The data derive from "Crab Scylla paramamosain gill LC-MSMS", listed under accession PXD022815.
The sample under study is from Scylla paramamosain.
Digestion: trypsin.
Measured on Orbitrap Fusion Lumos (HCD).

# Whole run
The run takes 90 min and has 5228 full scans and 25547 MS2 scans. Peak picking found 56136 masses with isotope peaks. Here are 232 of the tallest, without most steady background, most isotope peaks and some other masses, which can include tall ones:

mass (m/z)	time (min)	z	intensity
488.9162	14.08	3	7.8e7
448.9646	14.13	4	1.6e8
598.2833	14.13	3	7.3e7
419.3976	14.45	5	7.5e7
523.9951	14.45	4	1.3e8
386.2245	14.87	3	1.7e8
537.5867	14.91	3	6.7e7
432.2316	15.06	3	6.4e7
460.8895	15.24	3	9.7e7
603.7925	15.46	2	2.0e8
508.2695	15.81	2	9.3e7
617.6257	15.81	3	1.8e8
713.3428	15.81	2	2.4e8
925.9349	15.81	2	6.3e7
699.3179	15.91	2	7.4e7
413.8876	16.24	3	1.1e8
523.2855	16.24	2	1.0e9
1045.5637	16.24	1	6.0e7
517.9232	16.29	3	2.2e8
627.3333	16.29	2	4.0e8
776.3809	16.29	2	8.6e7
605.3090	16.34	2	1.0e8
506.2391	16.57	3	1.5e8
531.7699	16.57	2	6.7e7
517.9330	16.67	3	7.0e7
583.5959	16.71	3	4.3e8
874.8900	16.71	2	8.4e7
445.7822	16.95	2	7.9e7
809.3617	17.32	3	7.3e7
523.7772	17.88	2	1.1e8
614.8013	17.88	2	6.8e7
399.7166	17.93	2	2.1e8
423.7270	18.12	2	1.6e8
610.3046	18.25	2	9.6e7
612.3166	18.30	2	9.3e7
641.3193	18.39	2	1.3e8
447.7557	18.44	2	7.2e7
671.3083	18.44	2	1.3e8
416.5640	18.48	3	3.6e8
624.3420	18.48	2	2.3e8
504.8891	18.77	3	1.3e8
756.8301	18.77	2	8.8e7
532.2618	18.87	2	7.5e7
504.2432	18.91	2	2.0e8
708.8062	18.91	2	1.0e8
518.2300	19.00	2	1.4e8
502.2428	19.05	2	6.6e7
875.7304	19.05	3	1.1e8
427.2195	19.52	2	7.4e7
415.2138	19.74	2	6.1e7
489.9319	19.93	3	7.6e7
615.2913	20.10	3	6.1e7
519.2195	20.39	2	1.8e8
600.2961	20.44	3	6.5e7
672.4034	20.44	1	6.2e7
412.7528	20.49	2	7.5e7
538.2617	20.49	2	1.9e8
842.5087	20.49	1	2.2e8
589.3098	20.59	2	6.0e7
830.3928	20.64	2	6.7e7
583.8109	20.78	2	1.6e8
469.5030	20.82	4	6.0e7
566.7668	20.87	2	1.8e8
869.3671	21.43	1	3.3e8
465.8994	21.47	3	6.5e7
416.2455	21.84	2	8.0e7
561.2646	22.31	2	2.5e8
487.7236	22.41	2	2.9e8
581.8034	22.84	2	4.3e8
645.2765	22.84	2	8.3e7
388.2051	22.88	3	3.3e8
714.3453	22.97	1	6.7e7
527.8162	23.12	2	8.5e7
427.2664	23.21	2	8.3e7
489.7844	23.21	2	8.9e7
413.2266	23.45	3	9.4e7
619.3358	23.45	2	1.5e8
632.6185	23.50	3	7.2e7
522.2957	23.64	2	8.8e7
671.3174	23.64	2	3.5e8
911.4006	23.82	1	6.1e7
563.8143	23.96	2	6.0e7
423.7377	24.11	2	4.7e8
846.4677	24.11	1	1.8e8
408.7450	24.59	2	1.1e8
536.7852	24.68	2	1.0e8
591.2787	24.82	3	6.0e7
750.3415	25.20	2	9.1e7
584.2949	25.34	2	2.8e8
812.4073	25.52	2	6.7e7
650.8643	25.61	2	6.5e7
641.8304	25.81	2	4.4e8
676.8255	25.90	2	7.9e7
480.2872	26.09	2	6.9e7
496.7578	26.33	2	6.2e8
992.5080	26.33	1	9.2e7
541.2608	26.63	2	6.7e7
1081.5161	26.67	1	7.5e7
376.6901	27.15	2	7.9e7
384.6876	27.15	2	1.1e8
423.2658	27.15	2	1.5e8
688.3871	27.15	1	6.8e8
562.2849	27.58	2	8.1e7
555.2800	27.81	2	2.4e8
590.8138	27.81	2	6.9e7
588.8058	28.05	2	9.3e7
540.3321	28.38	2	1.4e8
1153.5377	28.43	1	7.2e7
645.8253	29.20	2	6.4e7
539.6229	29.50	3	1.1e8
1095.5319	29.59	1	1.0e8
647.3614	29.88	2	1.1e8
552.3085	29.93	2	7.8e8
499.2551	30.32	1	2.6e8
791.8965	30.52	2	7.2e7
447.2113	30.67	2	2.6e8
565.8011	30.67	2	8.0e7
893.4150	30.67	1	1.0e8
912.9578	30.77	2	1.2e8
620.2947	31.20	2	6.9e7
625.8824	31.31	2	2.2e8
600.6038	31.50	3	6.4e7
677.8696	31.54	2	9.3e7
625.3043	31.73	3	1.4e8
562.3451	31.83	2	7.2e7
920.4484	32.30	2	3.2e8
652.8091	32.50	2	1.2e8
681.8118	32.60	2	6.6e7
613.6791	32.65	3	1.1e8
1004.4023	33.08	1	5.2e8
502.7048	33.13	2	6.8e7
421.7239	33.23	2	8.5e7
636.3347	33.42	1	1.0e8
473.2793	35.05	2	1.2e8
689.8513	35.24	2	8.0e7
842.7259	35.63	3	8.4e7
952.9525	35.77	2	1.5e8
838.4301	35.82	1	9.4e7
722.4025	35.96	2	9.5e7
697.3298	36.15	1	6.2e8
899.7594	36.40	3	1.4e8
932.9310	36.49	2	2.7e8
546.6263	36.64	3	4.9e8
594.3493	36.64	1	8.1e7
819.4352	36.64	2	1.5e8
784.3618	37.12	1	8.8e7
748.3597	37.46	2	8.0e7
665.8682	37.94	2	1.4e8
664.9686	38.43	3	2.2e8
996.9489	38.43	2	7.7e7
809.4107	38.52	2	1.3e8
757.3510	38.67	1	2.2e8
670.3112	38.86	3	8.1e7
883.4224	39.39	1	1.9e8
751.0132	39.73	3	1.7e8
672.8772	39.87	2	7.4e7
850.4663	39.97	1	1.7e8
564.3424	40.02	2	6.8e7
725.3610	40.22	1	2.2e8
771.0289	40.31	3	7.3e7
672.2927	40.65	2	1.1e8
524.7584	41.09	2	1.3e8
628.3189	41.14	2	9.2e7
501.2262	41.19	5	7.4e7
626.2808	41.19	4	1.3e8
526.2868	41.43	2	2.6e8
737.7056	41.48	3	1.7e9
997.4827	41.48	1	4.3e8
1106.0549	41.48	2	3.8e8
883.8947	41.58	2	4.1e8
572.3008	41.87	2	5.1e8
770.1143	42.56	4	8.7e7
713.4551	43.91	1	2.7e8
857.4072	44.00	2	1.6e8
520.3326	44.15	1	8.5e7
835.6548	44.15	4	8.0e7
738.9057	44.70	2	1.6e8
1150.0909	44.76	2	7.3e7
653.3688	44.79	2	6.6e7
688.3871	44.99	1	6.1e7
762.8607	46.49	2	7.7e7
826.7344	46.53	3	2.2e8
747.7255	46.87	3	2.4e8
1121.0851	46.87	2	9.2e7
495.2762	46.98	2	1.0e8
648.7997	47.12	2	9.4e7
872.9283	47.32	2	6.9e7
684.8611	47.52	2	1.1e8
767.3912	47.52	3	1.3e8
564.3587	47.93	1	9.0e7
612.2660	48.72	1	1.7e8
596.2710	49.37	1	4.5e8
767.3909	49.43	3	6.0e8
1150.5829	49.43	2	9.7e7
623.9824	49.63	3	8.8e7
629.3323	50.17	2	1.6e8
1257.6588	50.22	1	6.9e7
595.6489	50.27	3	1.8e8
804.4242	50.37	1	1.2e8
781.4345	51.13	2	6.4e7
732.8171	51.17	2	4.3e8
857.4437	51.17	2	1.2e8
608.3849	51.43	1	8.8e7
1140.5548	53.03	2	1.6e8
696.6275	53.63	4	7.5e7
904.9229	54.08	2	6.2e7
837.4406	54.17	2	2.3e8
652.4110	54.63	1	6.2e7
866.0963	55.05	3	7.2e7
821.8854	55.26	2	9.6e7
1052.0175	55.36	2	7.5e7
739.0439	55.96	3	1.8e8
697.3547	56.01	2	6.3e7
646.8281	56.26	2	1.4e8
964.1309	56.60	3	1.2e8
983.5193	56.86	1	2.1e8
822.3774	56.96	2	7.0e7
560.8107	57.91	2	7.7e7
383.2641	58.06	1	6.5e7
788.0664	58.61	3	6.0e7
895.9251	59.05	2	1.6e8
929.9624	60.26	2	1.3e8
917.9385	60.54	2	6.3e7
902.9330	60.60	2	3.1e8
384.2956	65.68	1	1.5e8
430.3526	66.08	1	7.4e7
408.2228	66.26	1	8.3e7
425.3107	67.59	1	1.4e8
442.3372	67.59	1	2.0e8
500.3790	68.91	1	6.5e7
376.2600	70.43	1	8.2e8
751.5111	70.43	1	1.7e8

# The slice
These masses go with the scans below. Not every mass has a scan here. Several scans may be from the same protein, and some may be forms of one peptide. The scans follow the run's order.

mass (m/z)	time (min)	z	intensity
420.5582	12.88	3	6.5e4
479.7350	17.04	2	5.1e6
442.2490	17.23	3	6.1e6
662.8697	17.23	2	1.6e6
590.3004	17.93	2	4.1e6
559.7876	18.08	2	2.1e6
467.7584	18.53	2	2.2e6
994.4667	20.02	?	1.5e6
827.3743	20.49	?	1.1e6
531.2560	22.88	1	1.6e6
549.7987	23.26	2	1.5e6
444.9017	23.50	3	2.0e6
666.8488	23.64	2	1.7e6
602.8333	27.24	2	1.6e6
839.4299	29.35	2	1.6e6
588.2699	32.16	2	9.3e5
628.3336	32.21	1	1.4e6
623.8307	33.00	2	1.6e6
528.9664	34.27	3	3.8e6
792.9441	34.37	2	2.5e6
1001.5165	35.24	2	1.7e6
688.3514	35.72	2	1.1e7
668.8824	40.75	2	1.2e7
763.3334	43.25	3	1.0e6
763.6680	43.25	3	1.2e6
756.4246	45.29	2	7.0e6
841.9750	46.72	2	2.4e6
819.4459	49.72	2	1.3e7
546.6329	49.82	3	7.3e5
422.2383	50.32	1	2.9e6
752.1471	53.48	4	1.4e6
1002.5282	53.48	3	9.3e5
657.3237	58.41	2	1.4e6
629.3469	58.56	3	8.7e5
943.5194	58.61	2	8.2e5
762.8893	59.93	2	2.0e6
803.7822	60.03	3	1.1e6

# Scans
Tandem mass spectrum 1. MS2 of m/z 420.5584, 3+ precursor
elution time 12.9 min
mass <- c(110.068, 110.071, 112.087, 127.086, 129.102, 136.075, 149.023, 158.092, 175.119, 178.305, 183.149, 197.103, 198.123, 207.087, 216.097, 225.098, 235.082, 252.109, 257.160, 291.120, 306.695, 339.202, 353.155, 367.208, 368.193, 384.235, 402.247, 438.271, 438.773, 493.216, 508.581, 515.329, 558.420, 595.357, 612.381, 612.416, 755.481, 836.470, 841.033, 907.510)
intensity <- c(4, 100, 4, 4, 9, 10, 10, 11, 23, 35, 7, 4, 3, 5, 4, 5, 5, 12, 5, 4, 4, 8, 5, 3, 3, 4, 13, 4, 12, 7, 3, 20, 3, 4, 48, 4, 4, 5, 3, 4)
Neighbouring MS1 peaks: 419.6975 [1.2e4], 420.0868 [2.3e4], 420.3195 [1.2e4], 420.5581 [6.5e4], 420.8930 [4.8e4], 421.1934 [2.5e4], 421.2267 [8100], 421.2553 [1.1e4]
Assigned peaks: 175.119 -> y(1), 402.247 -> y(3), 515.329 -> y(4), 612.381 -> y(5), 306.695 -> y(5)++, 836.470 -> y(7), 907.510 -> y(8), 252.109 -> b(2), 353.155 -> b(3), 158.092 -> y(1)-NH3, 257.160 -> y(2)-NH3, 384.235 -> y(3)-H2O, 595.357 -> y(5)-NH3, 235.082 -> b(2)-NH3, 493.216 -> b(5)-H2O, 197.103 -> SH-CO internal, 207.087 -> SH-H2O internal, 216.097 -> NT internal, 225.098 -> SH internal, 339.202 -> PLQ internal, 438.271 -> PLQV internal, 110.071 -> H immonium, 112.087 -> R-NH3 immonium
Shortlist:
* HNTASHPLQVR (confidence 99%)
Protein: Uncharacterized protein (O3P69_018790, A0AAW0SRS4)

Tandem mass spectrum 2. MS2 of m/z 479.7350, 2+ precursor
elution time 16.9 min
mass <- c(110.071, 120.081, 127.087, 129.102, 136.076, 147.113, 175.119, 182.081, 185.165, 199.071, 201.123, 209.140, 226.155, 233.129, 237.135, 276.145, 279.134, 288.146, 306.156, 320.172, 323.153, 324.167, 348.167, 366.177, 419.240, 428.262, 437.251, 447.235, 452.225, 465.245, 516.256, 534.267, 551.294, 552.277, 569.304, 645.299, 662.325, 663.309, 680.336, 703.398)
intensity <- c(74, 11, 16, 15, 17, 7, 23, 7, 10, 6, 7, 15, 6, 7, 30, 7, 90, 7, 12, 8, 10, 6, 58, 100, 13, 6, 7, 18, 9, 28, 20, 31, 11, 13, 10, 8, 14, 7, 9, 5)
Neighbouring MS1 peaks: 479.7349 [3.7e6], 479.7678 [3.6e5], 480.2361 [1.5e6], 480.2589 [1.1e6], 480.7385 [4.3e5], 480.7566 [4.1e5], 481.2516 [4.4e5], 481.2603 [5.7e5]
Assigned peaks: 182.081 -> y(1), 279.134 -> y(2), 366.177 -> b(3), 465.245 -> b(4), 233.129 -> b(4)++, 552.277 -> b(5), 680.336 -> b(6), 348.167 -> b(3)-H2O, 447.235 -> b(4)-H2O, 534.267 -> b(5)-H2O, 662.325 -> b(6)-H2O, 663.309 -> b(6)-NH3, 201.123 -> a(2), 437.251 -> a(4), 209.140 -> VH-CO internal, 237.135 -> VH internal, 306.156 -> HVS-H2O internal, 324.167 -> HVS internal, 452.225 -> HVSQ internal, 110.071 -> H immonium, 136.076 -> Y immonium
Shortlist:
* EVHVSQPY (confidence 99%)
Protein: Uncharacterized protein (O3P69_018790, A0AAW0SRS4)

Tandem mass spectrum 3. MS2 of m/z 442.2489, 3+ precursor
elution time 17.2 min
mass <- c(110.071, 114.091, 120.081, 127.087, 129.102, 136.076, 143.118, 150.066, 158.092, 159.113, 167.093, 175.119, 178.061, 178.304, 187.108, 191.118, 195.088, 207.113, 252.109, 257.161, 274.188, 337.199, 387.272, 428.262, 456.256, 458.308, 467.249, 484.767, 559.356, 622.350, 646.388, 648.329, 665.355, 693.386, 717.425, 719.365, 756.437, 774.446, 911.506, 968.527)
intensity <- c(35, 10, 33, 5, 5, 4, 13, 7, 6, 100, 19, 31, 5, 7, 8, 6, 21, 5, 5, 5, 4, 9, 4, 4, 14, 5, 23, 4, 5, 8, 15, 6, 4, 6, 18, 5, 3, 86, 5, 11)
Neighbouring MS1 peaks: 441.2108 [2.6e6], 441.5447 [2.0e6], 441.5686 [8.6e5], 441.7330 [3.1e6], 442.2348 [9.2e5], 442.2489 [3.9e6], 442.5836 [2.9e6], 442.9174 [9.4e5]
Assigned peaks: 175.119 -> y(1), 274.188 -> y(2), 387.272 -> y(3), 458.308 -> y(4), 559.356 -> y(5), 646.388 -> y(6), 717.425 -> y(7), 774.446 -> y(8), 911.506 -> y(9), 456.256 -> y(9)++, 968.527 -> y(10), 484.767 -> y(10)++, 187.108 -> b(2), 158.092 -> y(1)-NH3, 257.161 -> y(2)-NH3, 756.437 -> y(8)-H2O, 159.113 -> a(2), 167.093 -> GH-CO internal, 195.088 -> GH internal, 252.109 -> GHG internal, 110.071 -> H immonium
Shortlist:
* SVGIGHGASTALVR (confidence 99%)
Protein: Uncharacterized protein (O3P69_018790, A0AAW0SRS4)

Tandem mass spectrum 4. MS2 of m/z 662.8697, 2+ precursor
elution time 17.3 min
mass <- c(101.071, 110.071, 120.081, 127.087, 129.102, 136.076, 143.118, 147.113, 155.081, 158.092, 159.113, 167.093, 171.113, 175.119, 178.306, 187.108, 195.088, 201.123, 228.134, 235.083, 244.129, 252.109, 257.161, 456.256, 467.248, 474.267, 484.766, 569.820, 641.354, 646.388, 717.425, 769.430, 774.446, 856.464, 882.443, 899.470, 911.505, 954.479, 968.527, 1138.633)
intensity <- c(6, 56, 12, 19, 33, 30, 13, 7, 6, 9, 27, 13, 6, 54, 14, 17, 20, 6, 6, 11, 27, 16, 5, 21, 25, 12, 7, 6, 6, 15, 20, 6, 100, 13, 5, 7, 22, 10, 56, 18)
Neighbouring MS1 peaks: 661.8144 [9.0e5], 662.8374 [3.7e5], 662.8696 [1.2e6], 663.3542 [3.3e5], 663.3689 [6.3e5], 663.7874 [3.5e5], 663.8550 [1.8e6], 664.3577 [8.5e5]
The same neutral mass as scan 3, in a different charge state and at about the same time. The peaks in common include that scan's y(1), y(6), y(7), y(8), y(9), y(9)++, y(10) and y(10)++.
Assigned peaks: 175.119 -> y(1), 646.388 -> y(6), 717.425 -> y(7), 774.446 -> y(8), 911.505 -> y(9), 456.256 -> y(9)++, 968.527 -> y(10), 484.766 -> y(10)++, 1138.633 -> y(12), 569.820 -> y(12)++, 187.108 -> b(2), 244.129 -> b(3), 158.092 -> y(1)-NH3, 257.161 -> y(2)-NH3, 159.113 -> a(2), 143.118 -> GI-CO internal, 167.093 -> GH-CO internal, 171.113 -> GI internal, 195.088 -> GH internal, 228.134 -> GIG internal, 252.109 -> GHG internal, 110.071 -> H immonium
Shortlist:
* SVGIGHGASTALVR (confidence 99%)
Protein: Uncharacterized protein (O3P69_018790, A0AAW0SRS4)

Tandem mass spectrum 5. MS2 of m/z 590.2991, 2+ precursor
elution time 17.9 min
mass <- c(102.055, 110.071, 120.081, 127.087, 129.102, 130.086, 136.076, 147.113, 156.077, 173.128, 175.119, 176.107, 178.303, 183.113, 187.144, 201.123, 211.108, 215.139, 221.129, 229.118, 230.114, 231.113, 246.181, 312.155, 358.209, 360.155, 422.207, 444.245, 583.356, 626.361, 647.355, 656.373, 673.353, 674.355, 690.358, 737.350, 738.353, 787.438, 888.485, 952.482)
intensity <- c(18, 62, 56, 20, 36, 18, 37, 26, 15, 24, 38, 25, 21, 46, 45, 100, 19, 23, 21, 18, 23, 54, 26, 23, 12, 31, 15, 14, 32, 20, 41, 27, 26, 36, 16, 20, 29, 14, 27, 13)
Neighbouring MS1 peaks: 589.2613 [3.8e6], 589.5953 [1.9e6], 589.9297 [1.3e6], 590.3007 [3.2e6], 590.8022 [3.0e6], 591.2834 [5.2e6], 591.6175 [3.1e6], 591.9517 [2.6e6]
Assigned peaks: 147.113 -> y(1), 246.181 -> y(2), 737.350 -> y(6), 229.118 -> b(2), 129.102 -> y(1)-H2O, 130.086 -> y(1)-NH3, 444.245 -> y(4)-CH4SO, 673.353 -> y(6)-CH4SO, 211.108 -> b(2)-H2O, 312.155 -> b(3)-H2O, 102.055 -> a(1), 201.123 -> a(2)
Shortlist:
* EVTLTQM(+15.99)DVK (confidence 80%)
Protein: Peptidase S1 domain-containing protein (O3P69_014856, A0AAW0TZH5), if the peptide is right

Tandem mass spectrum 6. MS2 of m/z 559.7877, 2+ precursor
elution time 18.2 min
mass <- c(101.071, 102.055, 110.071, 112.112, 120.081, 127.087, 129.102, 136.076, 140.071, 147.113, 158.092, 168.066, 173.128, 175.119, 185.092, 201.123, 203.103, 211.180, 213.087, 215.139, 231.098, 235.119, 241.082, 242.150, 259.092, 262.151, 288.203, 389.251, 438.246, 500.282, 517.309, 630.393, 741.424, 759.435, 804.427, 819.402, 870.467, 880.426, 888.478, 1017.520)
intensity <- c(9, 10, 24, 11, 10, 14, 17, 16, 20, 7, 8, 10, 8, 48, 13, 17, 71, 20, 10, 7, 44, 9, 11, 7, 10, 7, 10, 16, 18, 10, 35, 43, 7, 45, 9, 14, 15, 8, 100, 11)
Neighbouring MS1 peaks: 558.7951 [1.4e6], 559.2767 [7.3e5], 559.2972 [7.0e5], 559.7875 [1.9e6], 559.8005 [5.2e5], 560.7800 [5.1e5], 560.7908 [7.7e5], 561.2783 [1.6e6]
Assigned peaks: 175.119 -> y(1), 288.203 -> y(2), 389.251 -> y(3), 517.309 -> y(4), 630.393 -> y(5), 759.435 -> y(6), 888.478 -> y(7), 1017.520 -> y(8), 231.098 -> b(2), 158.092 -> y(1)-NH3, 500.282 -> y(4)-NH3, 741.424 -> y(6)-H2O, 870.467 -> y(7)-H2O, 213.087 -> b(2)-H2O, 203.103 -> a(2), 215.139 -> TL internal, 241.082 -> EE-H2O internal, 242.150 -> IQ internal, 259.092 -> EE internal, 101.071 -> Q immonium, 102.055 -> E immonium
Shortlist:
* TEEEIQTLR (confidence 99%)
Protein: Tumor protein D54 (O3P69_015185, A0AAW0T2Y6)

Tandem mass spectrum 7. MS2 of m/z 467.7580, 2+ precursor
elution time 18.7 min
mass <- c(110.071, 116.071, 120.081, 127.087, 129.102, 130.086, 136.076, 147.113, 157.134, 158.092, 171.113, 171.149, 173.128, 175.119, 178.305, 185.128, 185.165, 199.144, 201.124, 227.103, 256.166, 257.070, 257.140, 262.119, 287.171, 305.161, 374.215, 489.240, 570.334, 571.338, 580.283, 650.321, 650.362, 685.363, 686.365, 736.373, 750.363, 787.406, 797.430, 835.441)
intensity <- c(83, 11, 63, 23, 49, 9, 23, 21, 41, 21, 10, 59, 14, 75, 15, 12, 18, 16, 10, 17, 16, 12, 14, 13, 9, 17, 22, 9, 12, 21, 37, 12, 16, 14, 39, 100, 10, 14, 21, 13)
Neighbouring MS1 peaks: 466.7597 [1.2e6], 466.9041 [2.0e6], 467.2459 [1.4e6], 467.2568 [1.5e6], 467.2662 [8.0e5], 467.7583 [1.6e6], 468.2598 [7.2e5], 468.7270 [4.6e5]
Assigned peaks: 175.119 -> y(1), 580.283 -> y(5), 736.373 -> y(7), 835.441 -> y(8), 199.144 -> b(2), 256.166 -> b(3), 158.092 -> y(1)-NH3, 305.161 -> y(2)-NH3, 171.149 -> a(2), 262.119 -> NF internal, 120.081 -> F immonium
Shortlist:
* VVGVGSNFR (confidence 99%)
Protein: Peptidase S1 domain-containing protein (O3P69_014856, A0AAW0TZH5)

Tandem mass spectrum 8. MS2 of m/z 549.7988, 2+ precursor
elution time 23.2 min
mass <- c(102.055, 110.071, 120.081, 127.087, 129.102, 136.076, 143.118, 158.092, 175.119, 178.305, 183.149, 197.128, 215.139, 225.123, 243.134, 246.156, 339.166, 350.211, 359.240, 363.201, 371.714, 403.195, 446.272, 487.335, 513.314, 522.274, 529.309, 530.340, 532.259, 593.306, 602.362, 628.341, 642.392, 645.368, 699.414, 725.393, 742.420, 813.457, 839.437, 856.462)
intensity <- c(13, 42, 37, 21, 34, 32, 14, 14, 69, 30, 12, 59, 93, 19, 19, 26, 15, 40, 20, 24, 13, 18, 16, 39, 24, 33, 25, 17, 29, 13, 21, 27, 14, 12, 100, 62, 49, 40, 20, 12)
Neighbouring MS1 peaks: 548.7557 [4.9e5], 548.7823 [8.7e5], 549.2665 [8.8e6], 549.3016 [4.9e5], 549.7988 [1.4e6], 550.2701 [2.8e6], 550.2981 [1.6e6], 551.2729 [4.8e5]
Assigned peaks: 175.119 -> y(1), 246.156 -> y(2), 359.240 -> y(3), 530.340 -> y(4), 645.368 -> y(5), 742.420 -> y(6), 371.714 -> y(6)++, 856.462 -> y(7), 243.134 -> b(2), 158.092 -> y(1)-NH3, 513.314 -> y(4)-NH3, 628.341 -> y(5)-NH3, 725.393 -> y(6)-NH3, 363.201 -> y(6)-NH3++, 839.437 -> y(7)-NH3, 225.123 -> b(2)-H2O, 339.166 -> b(3)-H2O, 102.055 -> a(1), 215.139 -> a(2)
Shortlist:
* ELNPDK(+43.01)LAR (confidence 90%)
Protein: Uncharacterized protein (O3P69_015246, A0AAW0T4L7)

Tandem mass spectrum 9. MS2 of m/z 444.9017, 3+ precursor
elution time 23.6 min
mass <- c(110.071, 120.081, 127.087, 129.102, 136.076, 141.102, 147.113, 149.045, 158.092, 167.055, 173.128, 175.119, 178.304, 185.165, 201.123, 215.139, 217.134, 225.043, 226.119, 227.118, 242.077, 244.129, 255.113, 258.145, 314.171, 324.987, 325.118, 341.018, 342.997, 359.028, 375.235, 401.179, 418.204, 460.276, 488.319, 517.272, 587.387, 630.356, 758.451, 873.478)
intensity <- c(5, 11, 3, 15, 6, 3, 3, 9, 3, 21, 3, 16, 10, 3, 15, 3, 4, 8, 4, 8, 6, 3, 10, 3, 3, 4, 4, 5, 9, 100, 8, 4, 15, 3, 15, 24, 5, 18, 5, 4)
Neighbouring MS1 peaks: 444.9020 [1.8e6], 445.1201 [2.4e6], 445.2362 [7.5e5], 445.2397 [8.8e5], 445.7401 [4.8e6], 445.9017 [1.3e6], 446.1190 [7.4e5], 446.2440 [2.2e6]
Assigned peaks: 175.119 -> y(1), 418.204 -> y(3), 517.272 -> y(4), 630.356 -> y(5), 758.451 -> y(6), 873.478 -> y(7), 158.092 -> y(1)-NH3, 401.179 -> y(3)-NH3, 120.081 -> F immonium
Shortlist:
* NPFTDKLVNER (confidence 99%)
Protein: Sodium/potassium-transporting ATPase subunit alpha (O3P69_015889, A0AAW0T825)

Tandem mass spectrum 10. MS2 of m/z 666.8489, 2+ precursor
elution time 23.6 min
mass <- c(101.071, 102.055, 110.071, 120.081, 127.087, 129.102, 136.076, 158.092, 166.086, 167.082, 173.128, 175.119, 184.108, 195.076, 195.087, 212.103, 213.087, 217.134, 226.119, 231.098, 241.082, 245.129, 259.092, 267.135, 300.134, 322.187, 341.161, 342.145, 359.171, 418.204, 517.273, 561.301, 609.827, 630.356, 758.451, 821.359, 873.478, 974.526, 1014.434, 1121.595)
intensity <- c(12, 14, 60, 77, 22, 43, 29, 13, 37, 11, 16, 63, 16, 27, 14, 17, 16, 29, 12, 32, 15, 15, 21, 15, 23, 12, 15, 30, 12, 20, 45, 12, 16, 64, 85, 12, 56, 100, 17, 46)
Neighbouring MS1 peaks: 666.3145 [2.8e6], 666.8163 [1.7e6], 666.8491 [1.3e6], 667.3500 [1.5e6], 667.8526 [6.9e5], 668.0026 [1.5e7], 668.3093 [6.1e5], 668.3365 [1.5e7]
Same neutral mass as scan 9, in a different charge state and at about the same time. Shared peaks include scan 9's y(1), y(3), y(4), y(5), y(6) and y(7).
Assigned peaks: 175.119 -> y(1), 418.204 -> y(3), 517.273 -> y(4), 630.356 -> y(5), 758.451 -> y(6), 873.478 -> y(7), 974.526 -> y(8), 1121.595 -> y(9), 561.301 -> y(9)++, 609.827 -> y(10)++, 212.103 -> b(2), 359.171 -> b(3), 158.092 -> y(1)-NH3, 195.076 -> b(2)-NH3, 341.161 -> b(3)-H2O, 342.145 -> b(3)-NH3, 184.108 -> a(2), 217.134 -> PF-CO internal, 245.129 -> PF internal, 102.055 -> E immonium, 120.081 -> F immonium
Shortlist:
* NPFTDKLVNER (confidence 99%)
Protein: Sodium/potassium-transporting ATPase subunit alpha (O3P69_015889, A0AAW0T825)

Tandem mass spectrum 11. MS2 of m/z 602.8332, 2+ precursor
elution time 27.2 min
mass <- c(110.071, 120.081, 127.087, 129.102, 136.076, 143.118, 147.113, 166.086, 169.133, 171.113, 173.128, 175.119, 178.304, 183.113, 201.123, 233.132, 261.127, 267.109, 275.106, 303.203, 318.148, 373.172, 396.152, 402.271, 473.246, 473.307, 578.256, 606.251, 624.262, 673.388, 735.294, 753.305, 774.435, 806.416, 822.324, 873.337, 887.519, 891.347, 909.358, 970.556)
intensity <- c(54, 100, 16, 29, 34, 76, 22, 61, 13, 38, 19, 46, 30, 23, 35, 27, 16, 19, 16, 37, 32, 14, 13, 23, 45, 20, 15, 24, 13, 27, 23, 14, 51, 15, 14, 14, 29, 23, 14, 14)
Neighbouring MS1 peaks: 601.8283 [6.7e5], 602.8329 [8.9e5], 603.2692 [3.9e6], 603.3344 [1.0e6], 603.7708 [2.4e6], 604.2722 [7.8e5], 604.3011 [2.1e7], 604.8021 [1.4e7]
Assigned peaks: 147.113 -> y(1), 303.203 -> y(3), 402.271 -> y(4), 473.307 -> y(5), 673.388 -> y(7), 774.435 -> y(8), 887.519 -> y(9), 171.113 -> b(2), 318.148 -> b(3), 129.102 -> y(1)-H2O, 970.556 -> y(10)-CH4SO, 143.118 -> a(2), 373.172 -> TAEA internal
Shortlist:
* AVM(+15.99)LTAEAVGVK (confidence 99%)
Protein: Uncharacterized protein (O3P69_015246, A0AAW0T4L7)

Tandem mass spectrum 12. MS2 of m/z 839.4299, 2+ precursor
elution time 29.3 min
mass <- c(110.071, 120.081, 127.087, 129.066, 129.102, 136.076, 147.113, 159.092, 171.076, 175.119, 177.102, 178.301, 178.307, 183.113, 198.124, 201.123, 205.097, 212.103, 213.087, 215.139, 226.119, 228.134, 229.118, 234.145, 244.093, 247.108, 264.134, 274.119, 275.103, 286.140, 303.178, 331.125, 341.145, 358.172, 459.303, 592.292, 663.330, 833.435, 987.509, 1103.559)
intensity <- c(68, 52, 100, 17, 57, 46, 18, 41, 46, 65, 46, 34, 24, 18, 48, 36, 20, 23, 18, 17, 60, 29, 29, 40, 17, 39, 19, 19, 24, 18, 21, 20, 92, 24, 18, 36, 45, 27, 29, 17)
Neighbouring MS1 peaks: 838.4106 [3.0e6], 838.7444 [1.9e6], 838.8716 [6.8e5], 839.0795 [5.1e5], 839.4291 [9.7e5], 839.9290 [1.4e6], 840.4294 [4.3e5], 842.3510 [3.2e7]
Assigned peaks: 147.113 -> y(1), 234.145 -> y(2), 592.292 -> y(6), 663.330 -> y(7), 833.435 -> y(9), 358.172 -> b(3), 129.102 -> y(1)-H2O, 987.509 -> y(11)-CH4SO, 226.119 -> b(2)-NH3, 341.145 -> b(3)-NH3, 228.134 -> GVA internal, 286.140 -> DIG internal, 331.125 -> AGSD internal
Shortlist:
* K(+43.01)ADIGVAM(+15.99)GIAGSDVSK (confidence 40%)
Protein: Sodium/potassium-transporting ATPase subunit alpha (O3P69_015889, A0AAW0T825), if the peptide is right

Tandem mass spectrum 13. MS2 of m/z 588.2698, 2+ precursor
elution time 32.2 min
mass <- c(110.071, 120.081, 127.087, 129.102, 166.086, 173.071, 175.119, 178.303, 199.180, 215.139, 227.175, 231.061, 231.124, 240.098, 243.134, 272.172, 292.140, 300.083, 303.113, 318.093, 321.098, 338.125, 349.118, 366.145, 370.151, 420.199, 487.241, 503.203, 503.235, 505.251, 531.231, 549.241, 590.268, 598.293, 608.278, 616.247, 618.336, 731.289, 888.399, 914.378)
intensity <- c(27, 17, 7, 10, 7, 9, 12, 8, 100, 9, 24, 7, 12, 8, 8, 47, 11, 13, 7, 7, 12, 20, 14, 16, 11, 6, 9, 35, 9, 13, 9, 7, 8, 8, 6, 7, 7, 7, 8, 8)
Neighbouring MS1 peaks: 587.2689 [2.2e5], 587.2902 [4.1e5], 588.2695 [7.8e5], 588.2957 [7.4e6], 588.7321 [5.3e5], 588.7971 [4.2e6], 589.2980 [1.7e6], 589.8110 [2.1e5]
Assigned peaks: 175.119 -> y(1), 272.172 -> y(2), 598.293 -> y(5), 231.061 -> b(2), 318.093 -> b(3), 300.083 -> b(3)-H2O, 120.081 -> F immonium
Shortlist:
* DDSLFPNDPR (confidence 98%)
Protein: Uncharacterized protein (O3P69_015246, A0AAW0T4L7)

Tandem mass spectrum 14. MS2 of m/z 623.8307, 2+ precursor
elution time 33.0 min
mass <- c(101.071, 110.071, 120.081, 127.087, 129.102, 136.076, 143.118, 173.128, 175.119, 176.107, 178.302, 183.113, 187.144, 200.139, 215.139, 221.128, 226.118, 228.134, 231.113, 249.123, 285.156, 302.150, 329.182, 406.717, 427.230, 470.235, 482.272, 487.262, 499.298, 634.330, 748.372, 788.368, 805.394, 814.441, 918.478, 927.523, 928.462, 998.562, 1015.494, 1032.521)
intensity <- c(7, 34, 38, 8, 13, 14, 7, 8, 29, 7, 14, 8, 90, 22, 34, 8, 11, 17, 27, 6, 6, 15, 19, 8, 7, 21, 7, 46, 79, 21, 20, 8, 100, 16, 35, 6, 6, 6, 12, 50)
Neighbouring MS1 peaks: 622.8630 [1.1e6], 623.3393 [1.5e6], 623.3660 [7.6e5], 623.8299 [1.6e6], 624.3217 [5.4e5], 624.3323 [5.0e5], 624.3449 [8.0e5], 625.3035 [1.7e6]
Assigned peaks: 175.119 -> y(1), 487.262 -> y(5), 634.330 -> y(6), 748.372 -> y(7), 805.394 -> y(8), 918.478 -> y(9), 1032.521 -> y(10), 215.139 -> b(2), 329.182 -> b(3), 470.235 -> y(5)-NH3, 788.368 -> y(8)-NH3, 1015.494 -> y(10)-NH3, 187.144 -> a(2), 200.139 -> LN-CO internal, 226.118 -> PAG internal, 228.134 -> LN internal, 285.156 -> NLG internal, 120.081 -> F immonium
Shortlist:
* TLNLGNFPAGSR (confidence 99%)
Protein: Uncharacterized protein (O3P69_018790, A0AAW0SRS4)

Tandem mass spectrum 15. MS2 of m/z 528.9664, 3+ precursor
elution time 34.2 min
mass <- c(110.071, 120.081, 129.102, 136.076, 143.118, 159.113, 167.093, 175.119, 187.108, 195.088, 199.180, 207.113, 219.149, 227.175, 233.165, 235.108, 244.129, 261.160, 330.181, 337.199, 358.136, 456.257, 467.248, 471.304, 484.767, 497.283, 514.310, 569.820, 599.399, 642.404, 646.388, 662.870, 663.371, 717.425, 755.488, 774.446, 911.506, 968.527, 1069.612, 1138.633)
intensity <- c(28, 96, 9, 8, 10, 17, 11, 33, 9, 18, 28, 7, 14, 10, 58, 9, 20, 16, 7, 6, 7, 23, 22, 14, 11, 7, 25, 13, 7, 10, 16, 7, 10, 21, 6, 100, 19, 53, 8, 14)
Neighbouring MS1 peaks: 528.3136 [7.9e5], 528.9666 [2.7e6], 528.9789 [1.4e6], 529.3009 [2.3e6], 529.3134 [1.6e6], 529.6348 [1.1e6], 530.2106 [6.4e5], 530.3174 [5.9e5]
Compared with scan 3, this peptide measures about 260.15 Da heavier. The peaks in common include that scan's y(1), y(6), y(7), y(8), y(9), y(9)++, y(10) and y(10)++.
Assigned peaks: 175.119 -> y(1), 646.388 -> y(6), 717.425 -> y(7), 774.446 -> y(8), 911.506 -> y(9), 456.257 -> y(9)++, 968.527 -> y(10), 484.767 -> y(10)++, 1138.633 -> y(12), 569.820 -> y(12)++, 662.870 -> y(14)++, 261.160 -> b(2), 330.181 -> b(3)-H2O, 233.165 -> a(2), 159.113 -> SV-CO internal, 167.093 -> GH-CO internal, 187.108 -> SV internal, 195.088 -> GH internal, 207.113 -> FS-CO internal, 235.108 -> FS internal, 244.129 -> SVG internal, 110.071 -> H immonium, 120.081 -> F immonium, 663.371 -> y(14)++ iso1
Shortlist:
* LFSVGIGHGASTALVR (confidence 99%)
Protein: Uncharacterized protein (O3P69_018790, A0AAW0SRS4)

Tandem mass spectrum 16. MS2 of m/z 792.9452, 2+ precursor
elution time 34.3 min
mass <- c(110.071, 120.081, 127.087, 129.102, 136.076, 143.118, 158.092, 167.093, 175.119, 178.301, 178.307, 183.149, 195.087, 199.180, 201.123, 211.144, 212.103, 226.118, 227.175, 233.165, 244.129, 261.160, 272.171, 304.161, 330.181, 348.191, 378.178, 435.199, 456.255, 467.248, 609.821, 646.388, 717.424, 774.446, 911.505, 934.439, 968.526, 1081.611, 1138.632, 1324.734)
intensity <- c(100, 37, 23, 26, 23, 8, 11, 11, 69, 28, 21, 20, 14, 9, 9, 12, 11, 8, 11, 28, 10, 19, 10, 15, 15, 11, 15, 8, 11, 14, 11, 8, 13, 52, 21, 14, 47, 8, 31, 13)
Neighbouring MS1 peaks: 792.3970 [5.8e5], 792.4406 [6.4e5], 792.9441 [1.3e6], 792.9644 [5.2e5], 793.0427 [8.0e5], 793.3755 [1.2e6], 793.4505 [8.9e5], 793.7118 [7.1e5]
Same neutral mass as scan 15, at another charge and at about the same time. Shared peaks include scan 15's y(1), y(6), y(7), y(8), y(9), y(9)++, y(10) and y(12).
Assigned peaks: 175.119 -> y(1), 646.388 -> y(6), 717.424 -> y(7), 774.446 -> y(8), 911.505 -> y(9), 456.255 -> y(9)++, 968.526 -> y(10), 1081.611 -> y(11), 1138.632 -> y(12), 1324.734 -> y(14), 261.160 -> b(2), 348.191 -> b(3), 158.092 -> y(1)-NH3, 330.181 -> b(3)-H2O, 233.165 -> a(2), 167.093 -> GH-CO internal, 195.087 -> GH internal, 226.118 -> SVG-H2O internal, 244.129 -> SVG internal, 110.071 -> H immonium, 120.081 -> F immonium
Shortlist:
* LFSVGIGHGASTALVR (confidence 99%)
Protein: Uncharacterized protein (O3P69_018790, A0AAW0SRS4)

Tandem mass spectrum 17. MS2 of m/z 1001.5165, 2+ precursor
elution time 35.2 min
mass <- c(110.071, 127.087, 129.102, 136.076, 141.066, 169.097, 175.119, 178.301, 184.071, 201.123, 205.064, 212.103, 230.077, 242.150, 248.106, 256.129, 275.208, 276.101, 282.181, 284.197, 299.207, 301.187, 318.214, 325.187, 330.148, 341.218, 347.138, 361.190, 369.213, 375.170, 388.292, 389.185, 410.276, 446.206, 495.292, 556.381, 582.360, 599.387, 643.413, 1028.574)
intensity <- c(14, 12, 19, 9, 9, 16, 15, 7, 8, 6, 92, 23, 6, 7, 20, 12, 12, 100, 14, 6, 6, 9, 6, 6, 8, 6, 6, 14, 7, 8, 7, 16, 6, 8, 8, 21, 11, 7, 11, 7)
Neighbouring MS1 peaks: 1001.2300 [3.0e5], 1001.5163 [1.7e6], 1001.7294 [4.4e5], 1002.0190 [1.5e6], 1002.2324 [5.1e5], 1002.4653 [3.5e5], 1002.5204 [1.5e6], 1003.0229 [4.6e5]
Assigned peaks: -
Shortlist: not identified

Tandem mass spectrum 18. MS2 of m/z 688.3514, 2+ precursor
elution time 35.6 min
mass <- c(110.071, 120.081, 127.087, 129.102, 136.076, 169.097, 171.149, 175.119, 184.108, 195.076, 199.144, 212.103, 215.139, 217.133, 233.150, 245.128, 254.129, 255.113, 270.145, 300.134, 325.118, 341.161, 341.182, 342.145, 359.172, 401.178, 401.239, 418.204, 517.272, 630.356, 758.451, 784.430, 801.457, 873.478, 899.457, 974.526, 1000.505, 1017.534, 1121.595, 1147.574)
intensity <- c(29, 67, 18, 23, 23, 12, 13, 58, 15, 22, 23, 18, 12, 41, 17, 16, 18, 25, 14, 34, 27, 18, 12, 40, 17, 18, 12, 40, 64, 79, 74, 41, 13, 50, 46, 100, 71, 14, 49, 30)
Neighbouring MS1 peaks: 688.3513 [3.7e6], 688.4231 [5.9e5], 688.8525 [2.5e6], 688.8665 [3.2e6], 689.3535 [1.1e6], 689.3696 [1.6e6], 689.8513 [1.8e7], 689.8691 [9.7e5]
Assigned peaks: 175.119 -> y(1), 418.204 -> y(3), 517.272 -> y(4), 630.356 -> y(5), 801.457 -> y(6), 1017.534 -> y(8), 212.103 -> b(2), 359.172 -> b(3), 401.178 -> y(3)-NH3, 784.430 -> y(6)-NH3, 899.457 -> y(7)-NH3, 1000.505 -> y(8)-NH3, 1147.574 -> y(9)-NH3, 195.076 -> b(2)-NH3, 341.161 -> b(3)-H2O, 342.145 -> b(3)-NH3, 184.108 -> a(2), 217.133 -> PF-CO internal, 245.128 -> PF internal, 120.081 -> F immonium
Shortlist:
* NPFTDK(+43.01)LVNER (confidence 30%)
* (+43.01)-NPFTDKLVNER (confidence 5%)
Protein: Sodium/potassium-transporting ATPase subunit alpha (O3P69_015889, A0AAW0T825), if the peptide is right

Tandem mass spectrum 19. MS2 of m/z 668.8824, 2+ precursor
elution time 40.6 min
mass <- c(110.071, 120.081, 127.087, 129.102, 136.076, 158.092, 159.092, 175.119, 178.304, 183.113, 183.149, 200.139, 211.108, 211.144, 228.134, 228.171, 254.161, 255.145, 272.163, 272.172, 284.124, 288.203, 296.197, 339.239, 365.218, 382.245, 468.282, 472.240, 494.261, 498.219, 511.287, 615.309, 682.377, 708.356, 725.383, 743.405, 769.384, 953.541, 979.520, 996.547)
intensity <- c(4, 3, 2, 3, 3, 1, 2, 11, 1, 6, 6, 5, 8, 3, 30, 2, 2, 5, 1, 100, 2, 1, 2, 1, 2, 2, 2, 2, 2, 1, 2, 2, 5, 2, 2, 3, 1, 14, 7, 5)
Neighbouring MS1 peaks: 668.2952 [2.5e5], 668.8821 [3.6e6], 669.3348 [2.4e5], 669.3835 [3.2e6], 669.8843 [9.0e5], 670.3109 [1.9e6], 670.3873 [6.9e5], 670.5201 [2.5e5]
Assigned peaks: 175.119 -> y(1), 272.172 -> y(2), 615.309 -> y(5), 996.547 -> y(8), 228.134 -> b(2), 158.092 -> y(1)-NH3, 254.161 -> y(2)-H2O, 255.145 -> y(2)-NH3, 769.384 -> y(6)-NH3, 979.520 -> y(8)-NH3, 211.108 -> b(2)-NH3, 200.139 -> a(2), 183.149 -> IP-CO internal, 211.144 -> IP internal, 382.245 -> PIK(+43.01) internal, 511.287 -> PIK(+43.01)E internal, 725.383 -> PIK(+43.01)EVD internal
Shortlist:
* LNIPIK(+43.01)EVDPR (confidence 80%)
Protein: Sodium/potassium-transporting ATPase subunit alpha (O3P69_015889, A0AAW0T825), if the peptide is right

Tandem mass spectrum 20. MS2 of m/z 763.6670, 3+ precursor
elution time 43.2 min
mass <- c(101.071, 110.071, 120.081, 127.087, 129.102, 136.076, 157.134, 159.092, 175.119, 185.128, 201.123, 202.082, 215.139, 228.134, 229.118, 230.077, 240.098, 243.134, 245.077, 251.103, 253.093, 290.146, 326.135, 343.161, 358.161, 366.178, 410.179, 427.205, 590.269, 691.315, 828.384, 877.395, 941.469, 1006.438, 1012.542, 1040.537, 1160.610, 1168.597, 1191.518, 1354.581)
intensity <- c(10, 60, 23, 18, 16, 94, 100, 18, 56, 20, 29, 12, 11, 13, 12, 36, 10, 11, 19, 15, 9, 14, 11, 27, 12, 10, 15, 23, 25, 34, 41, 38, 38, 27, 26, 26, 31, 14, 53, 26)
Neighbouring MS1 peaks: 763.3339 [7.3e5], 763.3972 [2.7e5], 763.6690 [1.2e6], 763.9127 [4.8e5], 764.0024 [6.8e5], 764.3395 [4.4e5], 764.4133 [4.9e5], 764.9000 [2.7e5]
Assigned peaks: 175.119 -> y(1), 290.146 -> y(2), 427.205 -> y(3), 590.269 -> y(4), 691.315 -> y(5), 877.395 -> y(6), 1006.438 -> y(7), 1191.518 -> y(9), 1354.581 -> y(10), 185.128 -> b(2), 410.179 -> y(3)-NH3, 157.134 -> a(2), 201.123 -> DL-CO internal, 202.082 -> ND-CO internal, 215.139 -> LE-CO internal, 228.134 -> IN internal, 229.118 -> DL internal, 230.077 -> ND internal, 243.134 -> LE internal, 245.077 -> ED internal, 253.093 -> HD internal, 343.161 -> IND internal, 358.161 -> DLE internal, 101.071 -> Q immonium, 110.071 -> H immonium, 136.076 -> Y immonium, 159.092 -> W immonium
Shortlist:
* AINDLEDYYGQEWTYHDR isolated at M+1 (confidence 98%)
Protein: Sodium/potassium-transporting ATPase subunit alpha (O3P69_015889, A0AAW0T825)

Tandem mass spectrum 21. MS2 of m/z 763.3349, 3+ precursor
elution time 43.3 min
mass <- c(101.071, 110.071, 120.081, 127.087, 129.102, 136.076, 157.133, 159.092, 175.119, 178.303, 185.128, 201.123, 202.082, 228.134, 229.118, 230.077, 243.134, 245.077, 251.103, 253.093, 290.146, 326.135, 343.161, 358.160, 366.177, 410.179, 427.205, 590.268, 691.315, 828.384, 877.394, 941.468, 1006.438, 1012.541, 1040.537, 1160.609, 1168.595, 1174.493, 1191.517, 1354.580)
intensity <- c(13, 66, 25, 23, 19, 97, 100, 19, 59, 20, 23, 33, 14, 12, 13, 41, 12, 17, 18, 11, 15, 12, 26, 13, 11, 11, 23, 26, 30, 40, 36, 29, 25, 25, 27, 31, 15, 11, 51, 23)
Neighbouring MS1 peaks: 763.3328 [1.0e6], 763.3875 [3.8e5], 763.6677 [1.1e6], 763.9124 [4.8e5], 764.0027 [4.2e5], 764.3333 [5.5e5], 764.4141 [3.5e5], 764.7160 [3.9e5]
Assigned peaks: 175.119 -> y(1), 290.146 -> y(2), 427.205 -> y(3), 590.268 -> y(4), 691.315 -> y(5), 877.394 -> y(6), 1006.438 -> y(7), 1191.517 -> y(9), 1354.580 -> y(10), 185.128 -> b(2), 410.179 -> y(3)-NH3, 1174.493 -> y(9)-NH3, 157.133 -> a(2), 201.123 -> DL-CO internal, 202.082 -> ND-CO internal, 228.134 -> IN internal, 229.118 -> DL internal, 230.077 -> ND internal, 243.134 -> LE internal, 245.077 -> ED internal, 253.093 -> HD internal, 343.161 -> IND internal, 358.160 -> DLE internal, 101.071 -> Q immonium, 110.071 -> H immonium, 136.076 -> Y immonium, 159.092 -> W immonium
Shortlist:
* AINDLEDYYGQEWTYHDR (confidence 99%)
Protein: Sodium/potassium-transporting ATPase subunit alpha (O3P69_015889, A0AAW0T825)

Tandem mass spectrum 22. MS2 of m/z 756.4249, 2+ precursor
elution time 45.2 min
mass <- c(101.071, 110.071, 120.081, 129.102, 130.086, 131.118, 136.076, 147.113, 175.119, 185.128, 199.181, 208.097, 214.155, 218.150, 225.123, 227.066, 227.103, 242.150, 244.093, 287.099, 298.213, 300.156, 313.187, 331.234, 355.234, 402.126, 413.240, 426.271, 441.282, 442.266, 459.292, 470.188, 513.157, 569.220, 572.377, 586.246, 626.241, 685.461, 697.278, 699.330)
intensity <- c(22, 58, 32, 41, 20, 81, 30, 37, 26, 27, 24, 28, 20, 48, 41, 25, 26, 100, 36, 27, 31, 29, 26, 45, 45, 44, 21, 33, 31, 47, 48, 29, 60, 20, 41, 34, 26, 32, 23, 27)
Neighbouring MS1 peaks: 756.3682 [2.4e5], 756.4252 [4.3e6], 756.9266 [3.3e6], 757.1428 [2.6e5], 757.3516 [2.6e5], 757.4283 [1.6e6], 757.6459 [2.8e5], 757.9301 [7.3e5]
Assigned peaks: 147.113 -> y(1), 218.150 -> y(2), 331.234 -> y(3), 459.292 -> y(4), 572.377 -> y(5), 685.461 -> y(6), 242.150 -> b(2), 129.102 -> y(1)-H2O, 130.086 -> y(1)-NH3, 441.282 -> y(4)-H2O, 442.266 -> y(4)-NH3, 225.123 -> b(2)-NH3, 626.241 -> b(6)-NH3, 214.155 -> a(2), 287.099 -> DGN internal, 298.213 -> IAL internal, 300.156 -> DIA internal, 313.187 -> QLA internal, 355.234 -> LIQ internal, 402.126 -> DGND internal, 413.240 -> DIAL internal, 426.271 -> ALIQ internal, 101.071 -> Q immonium
Shortlist:
* IQDGNDIALIQLAK (confidence 99%)
Protein: Peptidase S1 domain-containing protein (O3P69_014856, A0AAW0TZH5)

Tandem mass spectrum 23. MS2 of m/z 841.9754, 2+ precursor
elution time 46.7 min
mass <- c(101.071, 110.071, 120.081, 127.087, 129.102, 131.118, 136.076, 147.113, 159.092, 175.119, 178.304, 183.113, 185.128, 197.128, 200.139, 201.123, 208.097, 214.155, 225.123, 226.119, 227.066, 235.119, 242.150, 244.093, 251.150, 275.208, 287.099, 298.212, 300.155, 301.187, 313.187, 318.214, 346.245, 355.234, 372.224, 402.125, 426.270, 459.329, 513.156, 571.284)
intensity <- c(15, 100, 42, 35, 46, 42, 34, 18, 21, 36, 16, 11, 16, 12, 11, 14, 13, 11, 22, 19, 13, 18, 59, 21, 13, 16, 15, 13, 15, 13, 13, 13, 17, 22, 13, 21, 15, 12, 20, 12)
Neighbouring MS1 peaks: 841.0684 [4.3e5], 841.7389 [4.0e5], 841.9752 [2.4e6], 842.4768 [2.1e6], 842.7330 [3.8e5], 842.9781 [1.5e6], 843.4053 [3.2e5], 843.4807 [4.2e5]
Assigned peaks: -
Shortlist: unidentified

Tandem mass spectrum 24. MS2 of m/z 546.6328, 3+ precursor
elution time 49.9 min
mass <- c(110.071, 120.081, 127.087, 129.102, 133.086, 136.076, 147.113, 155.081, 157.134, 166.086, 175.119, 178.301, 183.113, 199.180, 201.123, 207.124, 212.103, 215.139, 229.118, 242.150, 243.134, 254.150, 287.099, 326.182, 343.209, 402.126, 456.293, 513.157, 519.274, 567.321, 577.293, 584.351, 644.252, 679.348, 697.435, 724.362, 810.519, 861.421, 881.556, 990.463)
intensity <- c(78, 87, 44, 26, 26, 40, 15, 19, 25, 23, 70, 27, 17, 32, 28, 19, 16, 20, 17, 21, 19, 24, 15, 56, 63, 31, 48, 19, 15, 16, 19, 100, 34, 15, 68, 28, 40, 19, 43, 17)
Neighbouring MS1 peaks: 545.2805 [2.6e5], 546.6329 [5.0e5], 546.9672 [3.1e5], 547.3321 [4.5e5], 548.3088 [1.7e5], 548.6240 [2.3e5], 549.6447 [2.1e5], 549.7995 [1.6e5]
Assigned peaks: 175.119 -> y(1), 343.209 -> y(3), 456.293 -> y(4), 584.351 -> y(5), 697.435 -> y(6), 810.519 -> y(7), 881.556 -> y(8), 243.134 -> b(2), 644.252 -> b(6), 326.182 -> y(3)-NH3, 567.321 -> y(5)-NH3, 215.139 -> a(2), 201.123 -> DI-CO internal, 229.118 -> DI internal, 242.150 -> IQ internal, 287.099 -> DGN internal, 402.126 -> DGND internal
Shortlist:
* IEDGNDIALIQLPAR (confidence 99%)
Protein: Peptidase S1 domain-containing protein (O3P69_014856, A0AAW0TZH5)

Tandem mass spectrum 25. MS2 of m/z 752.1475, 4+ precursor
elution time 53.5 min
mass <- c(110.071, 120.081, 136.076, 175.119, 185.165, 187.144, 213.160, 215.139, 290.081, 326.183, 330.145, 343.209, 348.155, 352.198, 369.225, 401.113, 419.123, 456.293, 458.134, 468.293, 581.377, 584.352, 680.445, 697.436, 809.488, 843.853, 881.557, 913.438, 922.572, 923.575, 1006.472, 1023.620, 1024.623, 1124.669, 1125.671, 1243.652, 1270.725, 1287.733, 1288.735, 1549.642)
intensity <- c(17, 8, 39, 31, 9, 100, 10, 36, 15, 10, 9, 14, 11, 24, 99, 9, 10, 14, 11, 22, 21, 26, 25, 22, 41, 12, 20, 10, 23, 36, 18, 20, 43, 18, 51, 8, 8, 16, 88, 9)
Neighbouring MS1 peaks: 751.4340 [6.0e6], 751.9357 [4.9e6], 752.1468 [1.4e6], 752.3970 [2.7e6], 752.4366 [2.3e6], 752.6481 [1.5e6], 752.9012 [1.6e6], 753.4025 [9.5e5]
Relative to scan 24, the neutral mass is about 1367.68 Da heavier. The peaks in common include that scan's y(1), y(3), y(4), y(5), y(6) and y(8).
Assigned peaks: 175.119 -> y(1), 343.209 -> y(3), 456.293 -> y(4), 584.352 -> y(5), 697.436 -> y(6), 881.557 -> y(8), 213.160 -> b(2), 1006.472 -> b(17)++, 326.183 -> y(3)-NH3, 185.165 -> a(2), 110.071 -> H immonium, 136.076 -> Y immonium
Shortlist:
* VIIHEDYNDLRIEDGNDIALIQLPAR (confidence 90%)
Protein: Peptidase S1 domain-containing protein (O3P69_014856, A0AAW0TZH5)

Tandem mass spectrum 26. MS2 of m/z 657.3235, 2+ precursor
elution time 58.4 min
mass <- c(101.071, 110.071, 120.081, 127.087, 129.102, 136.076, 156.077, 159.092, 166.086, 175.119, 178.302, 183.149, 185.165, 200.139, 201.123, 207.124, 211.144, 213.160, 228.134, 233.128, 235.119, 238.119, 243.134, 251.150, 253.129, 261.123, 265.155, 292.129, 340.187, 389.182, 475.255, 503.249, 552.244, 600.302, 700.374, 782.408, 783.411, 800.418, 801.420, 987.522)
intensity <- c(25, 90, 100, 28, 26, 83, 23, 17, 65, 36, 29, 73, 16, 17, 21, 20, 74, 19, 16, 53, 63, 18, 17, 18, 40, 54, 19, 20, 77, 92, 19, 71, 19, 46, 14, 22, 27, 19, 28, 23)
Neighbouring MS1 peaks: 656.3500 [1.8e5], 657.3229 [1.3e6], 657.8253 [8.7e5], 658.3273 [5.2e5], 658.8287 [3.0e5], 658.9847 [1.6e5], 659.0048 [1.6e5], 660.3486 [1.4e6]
Assigned peaks: 166.086 -> y(1), 265.155 -> y(2), 238.119 -> b(3)-H2O, 228.134 -> a(3), 101.071 -> Q immonium, 120.081 -> F immonium, 136.076 -> Y immonium
Shortlist:
* ASPLEYPYQVF (confidence 60%)
Protein: Peptidase S1 domain-containing protein (O3P69_014856, A0AAW0TZH5), if the peptide is right

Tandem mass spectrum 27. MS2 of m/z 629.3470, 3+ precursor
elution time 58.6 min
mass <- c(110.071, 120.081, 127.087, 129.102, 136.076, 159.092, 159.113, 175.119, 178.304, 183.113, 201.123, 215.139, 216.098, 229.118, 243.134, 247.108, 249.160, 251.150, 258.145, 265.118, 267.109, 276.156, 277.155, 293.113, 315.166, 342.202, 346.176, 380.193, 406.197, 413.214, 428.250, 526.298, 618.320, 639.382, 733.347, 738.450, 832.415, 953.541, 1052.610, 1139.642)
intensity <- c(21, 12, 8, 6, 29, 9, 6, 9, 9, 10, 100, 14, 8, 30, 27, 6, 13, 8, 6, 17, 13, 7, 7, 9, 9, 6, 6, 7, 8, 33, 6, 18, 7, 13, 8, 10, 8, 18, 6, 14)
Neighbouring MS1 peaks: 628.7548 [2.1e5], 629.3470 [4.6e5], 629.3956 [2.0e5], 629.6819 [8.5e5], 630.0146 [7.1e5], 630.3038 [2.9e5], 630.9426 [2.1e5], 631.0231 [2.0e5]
Assigned peaks: 276.156 -> y(2), 413.214 -> y(3), 526.298 -> y(4), 639.382 -> y(5), 738.450 -> y(6), 953.541 -> y(8), 1052.610 -> y(9), 1139.642 -> y(10), 229.118 -> b(2), 342.202 -> b(3), 129.102 -> y(1)-H2O, 258.145 -> y(2)-H2O, 201.123 -> a(2), 215.139 -> LE-CO internal, 216.098 -> SQ internal, 243.134 -> LE internal, 249.160 -> YL-CO internal, 251.150 -> IH internal, 265.118 -> EY-CO internal, 267.109 -> HE internal, 277.155 -> YL internal, 293.113 -> EY internal, 315.166 -> VSQ internal, 380.193 -> IHE internal, 406.197 -> LEY internal, 428.250 -> SQVI internal, 110.071 -> H immonium, 136.076 -> Y immonium
Shortlist:
* DLLEYLSVSQVIIHEK (confidence 99%)
Protein: Peptidase S1 domain-containing protein (O3P69_014856, A0AAW0TZH5)

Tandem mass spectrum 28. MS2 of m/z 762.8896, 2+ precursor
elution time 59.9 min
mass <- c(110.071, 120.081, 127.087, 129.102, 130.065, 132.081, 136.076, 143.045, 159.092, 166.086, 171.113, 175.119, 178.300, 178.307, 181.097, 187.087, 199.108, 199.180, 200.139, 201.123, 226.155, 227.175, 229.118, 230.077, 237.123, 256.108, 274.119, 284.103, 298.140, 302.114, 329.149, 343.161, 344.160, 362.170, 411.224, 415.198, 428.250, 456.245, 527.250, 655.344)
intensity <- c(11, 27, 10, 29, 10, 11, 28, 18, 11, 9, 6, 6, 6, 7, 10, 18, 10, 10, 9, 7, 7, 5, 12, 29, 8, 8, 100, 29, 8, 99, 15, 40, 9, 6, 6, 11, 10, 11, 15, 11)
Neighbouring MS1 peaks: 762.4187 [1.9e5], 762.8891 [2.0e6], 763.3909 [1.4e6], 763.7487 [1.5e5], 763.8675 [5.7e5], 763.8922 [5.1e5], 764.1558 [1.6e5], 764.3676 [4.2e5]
Assigned peaks: 166.086 -> y(1), 329.149 -> y(2), 527.250 -> y(4), 655.344 -> y(5), 302.114 -> b(2), 415.198 -> b(3), 284.103 -> b(2)-H2O, 274.119 -> a(2), 171.113 -> PT-CO internal, 181.097 -> PT-H2O internal, 199.108 -> PT internal, 199.180 -> II-CO internal, 201.123 -> ID-CO internal, 226.155 -> KP internal, 227.175 -> II internal, 229.118 -> ID internal, 230.077 -> DN internal, 343.161 -> IDN internal, 344.160 -> PTY-H2O internal, 362.170 -> PTY internal, 456.245 -> IIDN internal, 120.081 -> F immonium, 136.076 -> Y immonium, 159.092 -> W immonium
Shortlist:
* DWIIDNIKPTYF (confidence 99%)
Protein: Peptidase S1 domain-containing protein (O3P69_014856, A0AAW0TZH5)

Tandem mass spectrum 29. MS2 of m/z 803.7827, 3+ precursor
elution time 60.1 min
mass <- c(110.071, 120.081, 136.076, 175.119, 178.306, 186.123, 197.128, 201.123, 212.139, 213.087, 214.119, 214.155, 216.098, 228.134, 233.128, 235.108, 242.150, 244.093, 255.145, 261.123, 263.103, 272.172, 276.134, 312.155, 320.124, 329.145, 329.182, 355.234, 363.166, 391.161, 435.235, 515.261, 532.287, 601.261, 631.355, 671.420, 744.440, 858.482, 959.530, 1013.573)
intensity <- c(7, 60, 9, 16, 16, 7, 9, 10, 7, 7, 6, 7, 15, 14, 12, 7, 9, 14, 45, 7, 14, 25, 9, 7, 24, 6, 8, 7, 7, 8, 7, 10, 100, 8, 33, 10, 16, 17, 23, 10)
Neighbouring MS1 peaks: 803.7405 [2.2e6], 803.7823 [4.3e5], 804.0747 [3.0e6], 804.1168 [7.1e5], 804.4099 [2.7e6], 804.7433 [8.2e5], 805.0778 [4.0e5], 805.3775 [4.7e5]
Assigned peaks: 175.119 -> y(1), 671.420 -> y(6), 1013.573 -> y(9), 242.150 -> b(2), 355.234 -> b(3), 214.155 -> a(2)
Shortlist:
* QILLITDGEVTNVDQVVQLVGR (confidence 60%)
Protein: Uncharacterized protein (O3P69_018790, A0AAW0SRS4), if the peptide is right
Probably mixed in: FDGALNVDLTEFQTNLVPYPR, charge 3, m/z 803.74; its peaks: 263.103 -> b(2), 272.172 -> y(2), 320.124 -> b(3), 391.161 -> b(4), 435.235 -> y(3), 532.287 -> y(4), 631.355 -> y(5), 744.440 -> y(6), 858.482 -> y(7), 959.530 -> y(8)

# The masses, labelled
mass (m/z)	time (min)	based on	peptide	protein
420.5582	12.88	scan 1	HNTASHPLQVR	Uncharacterized protein (A0AAW0SRS4)
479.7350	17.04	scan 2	EVHVSQPY	Uncharacterized protein (A0AAW0SRS4)
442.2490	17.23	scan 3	SVGIGHGASTALVR	Uncharacterized protein (A0AAW0SRS4)
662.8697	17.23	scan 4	SVGIGHGASTALVR	Uncharacterized protein (A0AAW0SRS4)
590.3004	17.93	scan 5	EVTLTQM(+15.99)DVK (uncertain)	Peptidase S1 domain-containing protein (A0AAW0TZH5), if the peptide is right
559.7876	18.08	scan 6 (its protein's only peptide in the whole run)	TEEEIQTLR	Tumor protein D54 (A0AAW0T2Y6) (rests on one peptide)
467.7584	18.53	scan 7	VVGVGSNFR	Peptidase S1 domain-containing protein (A0AAW0TZH5)
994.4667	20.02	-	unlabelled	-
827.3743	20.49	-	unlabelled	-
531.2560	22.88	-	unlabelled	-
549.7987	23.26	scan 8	ELNPDK(+43.01)LAR	Uncharacterized protein (A0AAW0T4L7)
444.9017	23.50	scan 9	NPFTDKLVNER	Sodium/potassium-transporting ATPase subunit alpha (A0AAW0T825)
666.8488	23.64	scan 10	NPFTDKLVNER	Sodium/potassium-transporting ATPase subunit alpha (A0AAW0T825)
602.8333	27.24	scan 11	AVM(+15.99)LTAEAVGVK	Uncharacterized protein (A0AAW0T4L7)
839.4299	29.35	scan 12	K(+43.01)ADIGVAM(+15.99)GIAGSDVSK (only a guess)	Sodium/potassium-transporting ATPase subunit alpha (A0AAW0T825), if the peptide is right
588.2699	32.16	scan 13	DDSLFPNDPR	Uncharacterized protein (A0AAW0T4L7)
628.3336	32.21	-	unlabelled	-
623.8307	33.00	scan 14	TLNLGNFPAGSR	Uncharacterized protein (A0AAW0SRS4)
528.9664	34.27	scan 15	LFSVGIGHGASTALVR	Uncharacterized protein (A0AAW0SRS4)
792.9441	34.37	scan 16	LFSVGIGHGASTALVR	Uncharacterized protein (A0AAW0SRS4)
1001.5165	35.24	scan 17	unlabelled	-
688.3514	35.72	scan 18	NPFTDK(+43.01)LVNER (only a guess)	Sodium/potassium-transporting ATPase subunit alpha (A0AAW0T825), if the peptide is right
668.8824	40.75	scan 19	LNIPIK(+43.01)EVDPR (uncertain)	Sodium/potassium-transporting ATPase subunit alpha (A0AAW0T825), if the peptide is right
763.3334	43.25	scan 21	AINDLEDYYGQEWTYHDR	Sodium/potassium-transporting ATPase subunit alpha (A0AAW0T825)
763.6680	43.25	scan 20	AINDLEDYYGQEWTYHDR isolated at M+1	Sodium/potassium-transporting ATPase subunit alpha (A0AAW0T825)
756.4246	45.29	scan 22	IQDGNDIALIQLAK	Peptidase S1 domain-containing protein (A0AAW0TZH5)
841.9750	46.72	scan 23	unlabelled	-
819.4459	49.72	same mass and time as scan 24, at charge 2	IEDGNDIALIQLPAR	Peptidase S1 domain-containing protein (A0AAW0TZH5)
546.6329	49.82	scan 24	IEDGNDIALIQLPAR	Peptidase S1 domain-containing protein (A0AAW0TZH5)
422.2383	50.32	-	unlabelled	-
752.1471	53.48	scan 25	VIIHEDYNDLRIEDGNDIALIQLPAR	Peptidase S1 domain-containing protein (A0AAW0TZH5)
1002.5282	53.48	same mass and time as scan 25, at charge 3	VIIHEDYNDLRIEDGNDIALIQLPAR	Peptidase S1 domain-containing protein (A0AAW0TZH5)
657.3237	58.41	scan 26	ASPLEYPYQVF (uncertain)	Peptidase S1 domain-containing protein (A0AAW0TZH5), if the peptide is right
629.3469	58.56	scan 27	DLLEYLSVSQVIIHEK	Peptidase S1 domain-containing protein (A0AAW0TZH5)
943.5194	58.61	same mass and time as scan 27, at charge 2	DLLEYLSVSQVIIHEK	Peptidase S1 domain-containing protein (A0AAW0TZH5)
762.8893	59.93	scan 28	DWIIDNIKPTYF	Peptidase S1 domain-containing protein (A0AAW0TZH5)
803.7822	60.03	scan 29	QILLITDGEVTNVDQVVQLVGR (uncertain)	Uncharacterized protein (A0AAW0SRS4), if the peptide is right

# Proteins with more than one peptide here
- Scans 1, 2, 3, 4, 14, 15 and 16: 5 peptides of Uncharacterized protein (O3P69_018790, A0AAW0SRS4). These scans cover residues 61-71, 132-143, 195-202 and 428-443 of its 546 residues. Scan 29 may belong here too.
- Scans 7, 22, 24, 25, 27 and 28: 6 peptides of Peptidase S1 domain-containing protein (O3P69_014856, A0AAW0TZH5). These scans cover residues 162-186, 192-205, 454-479 and 606-617 of its 618 residues. Scans 5 and 26 may belong here too.
- Scans 8, 11 and 13: 3 peptides of Uncharacterized protein (O3P69_015246, A0AAW0T4L7). These scans cover residues 53-64, 118-127 and 161-169 of its 253 residues.
- Scans 9, 10, 20 and 21: 2 peptides of Sodium/potassium-transporting ATPase subunit alpha (O3P69_015889, A0AAW0T825). These scans cover residues 885-895 and 941-958 of its 1070 residues. Scans 12, 18 and 19 may belong here too.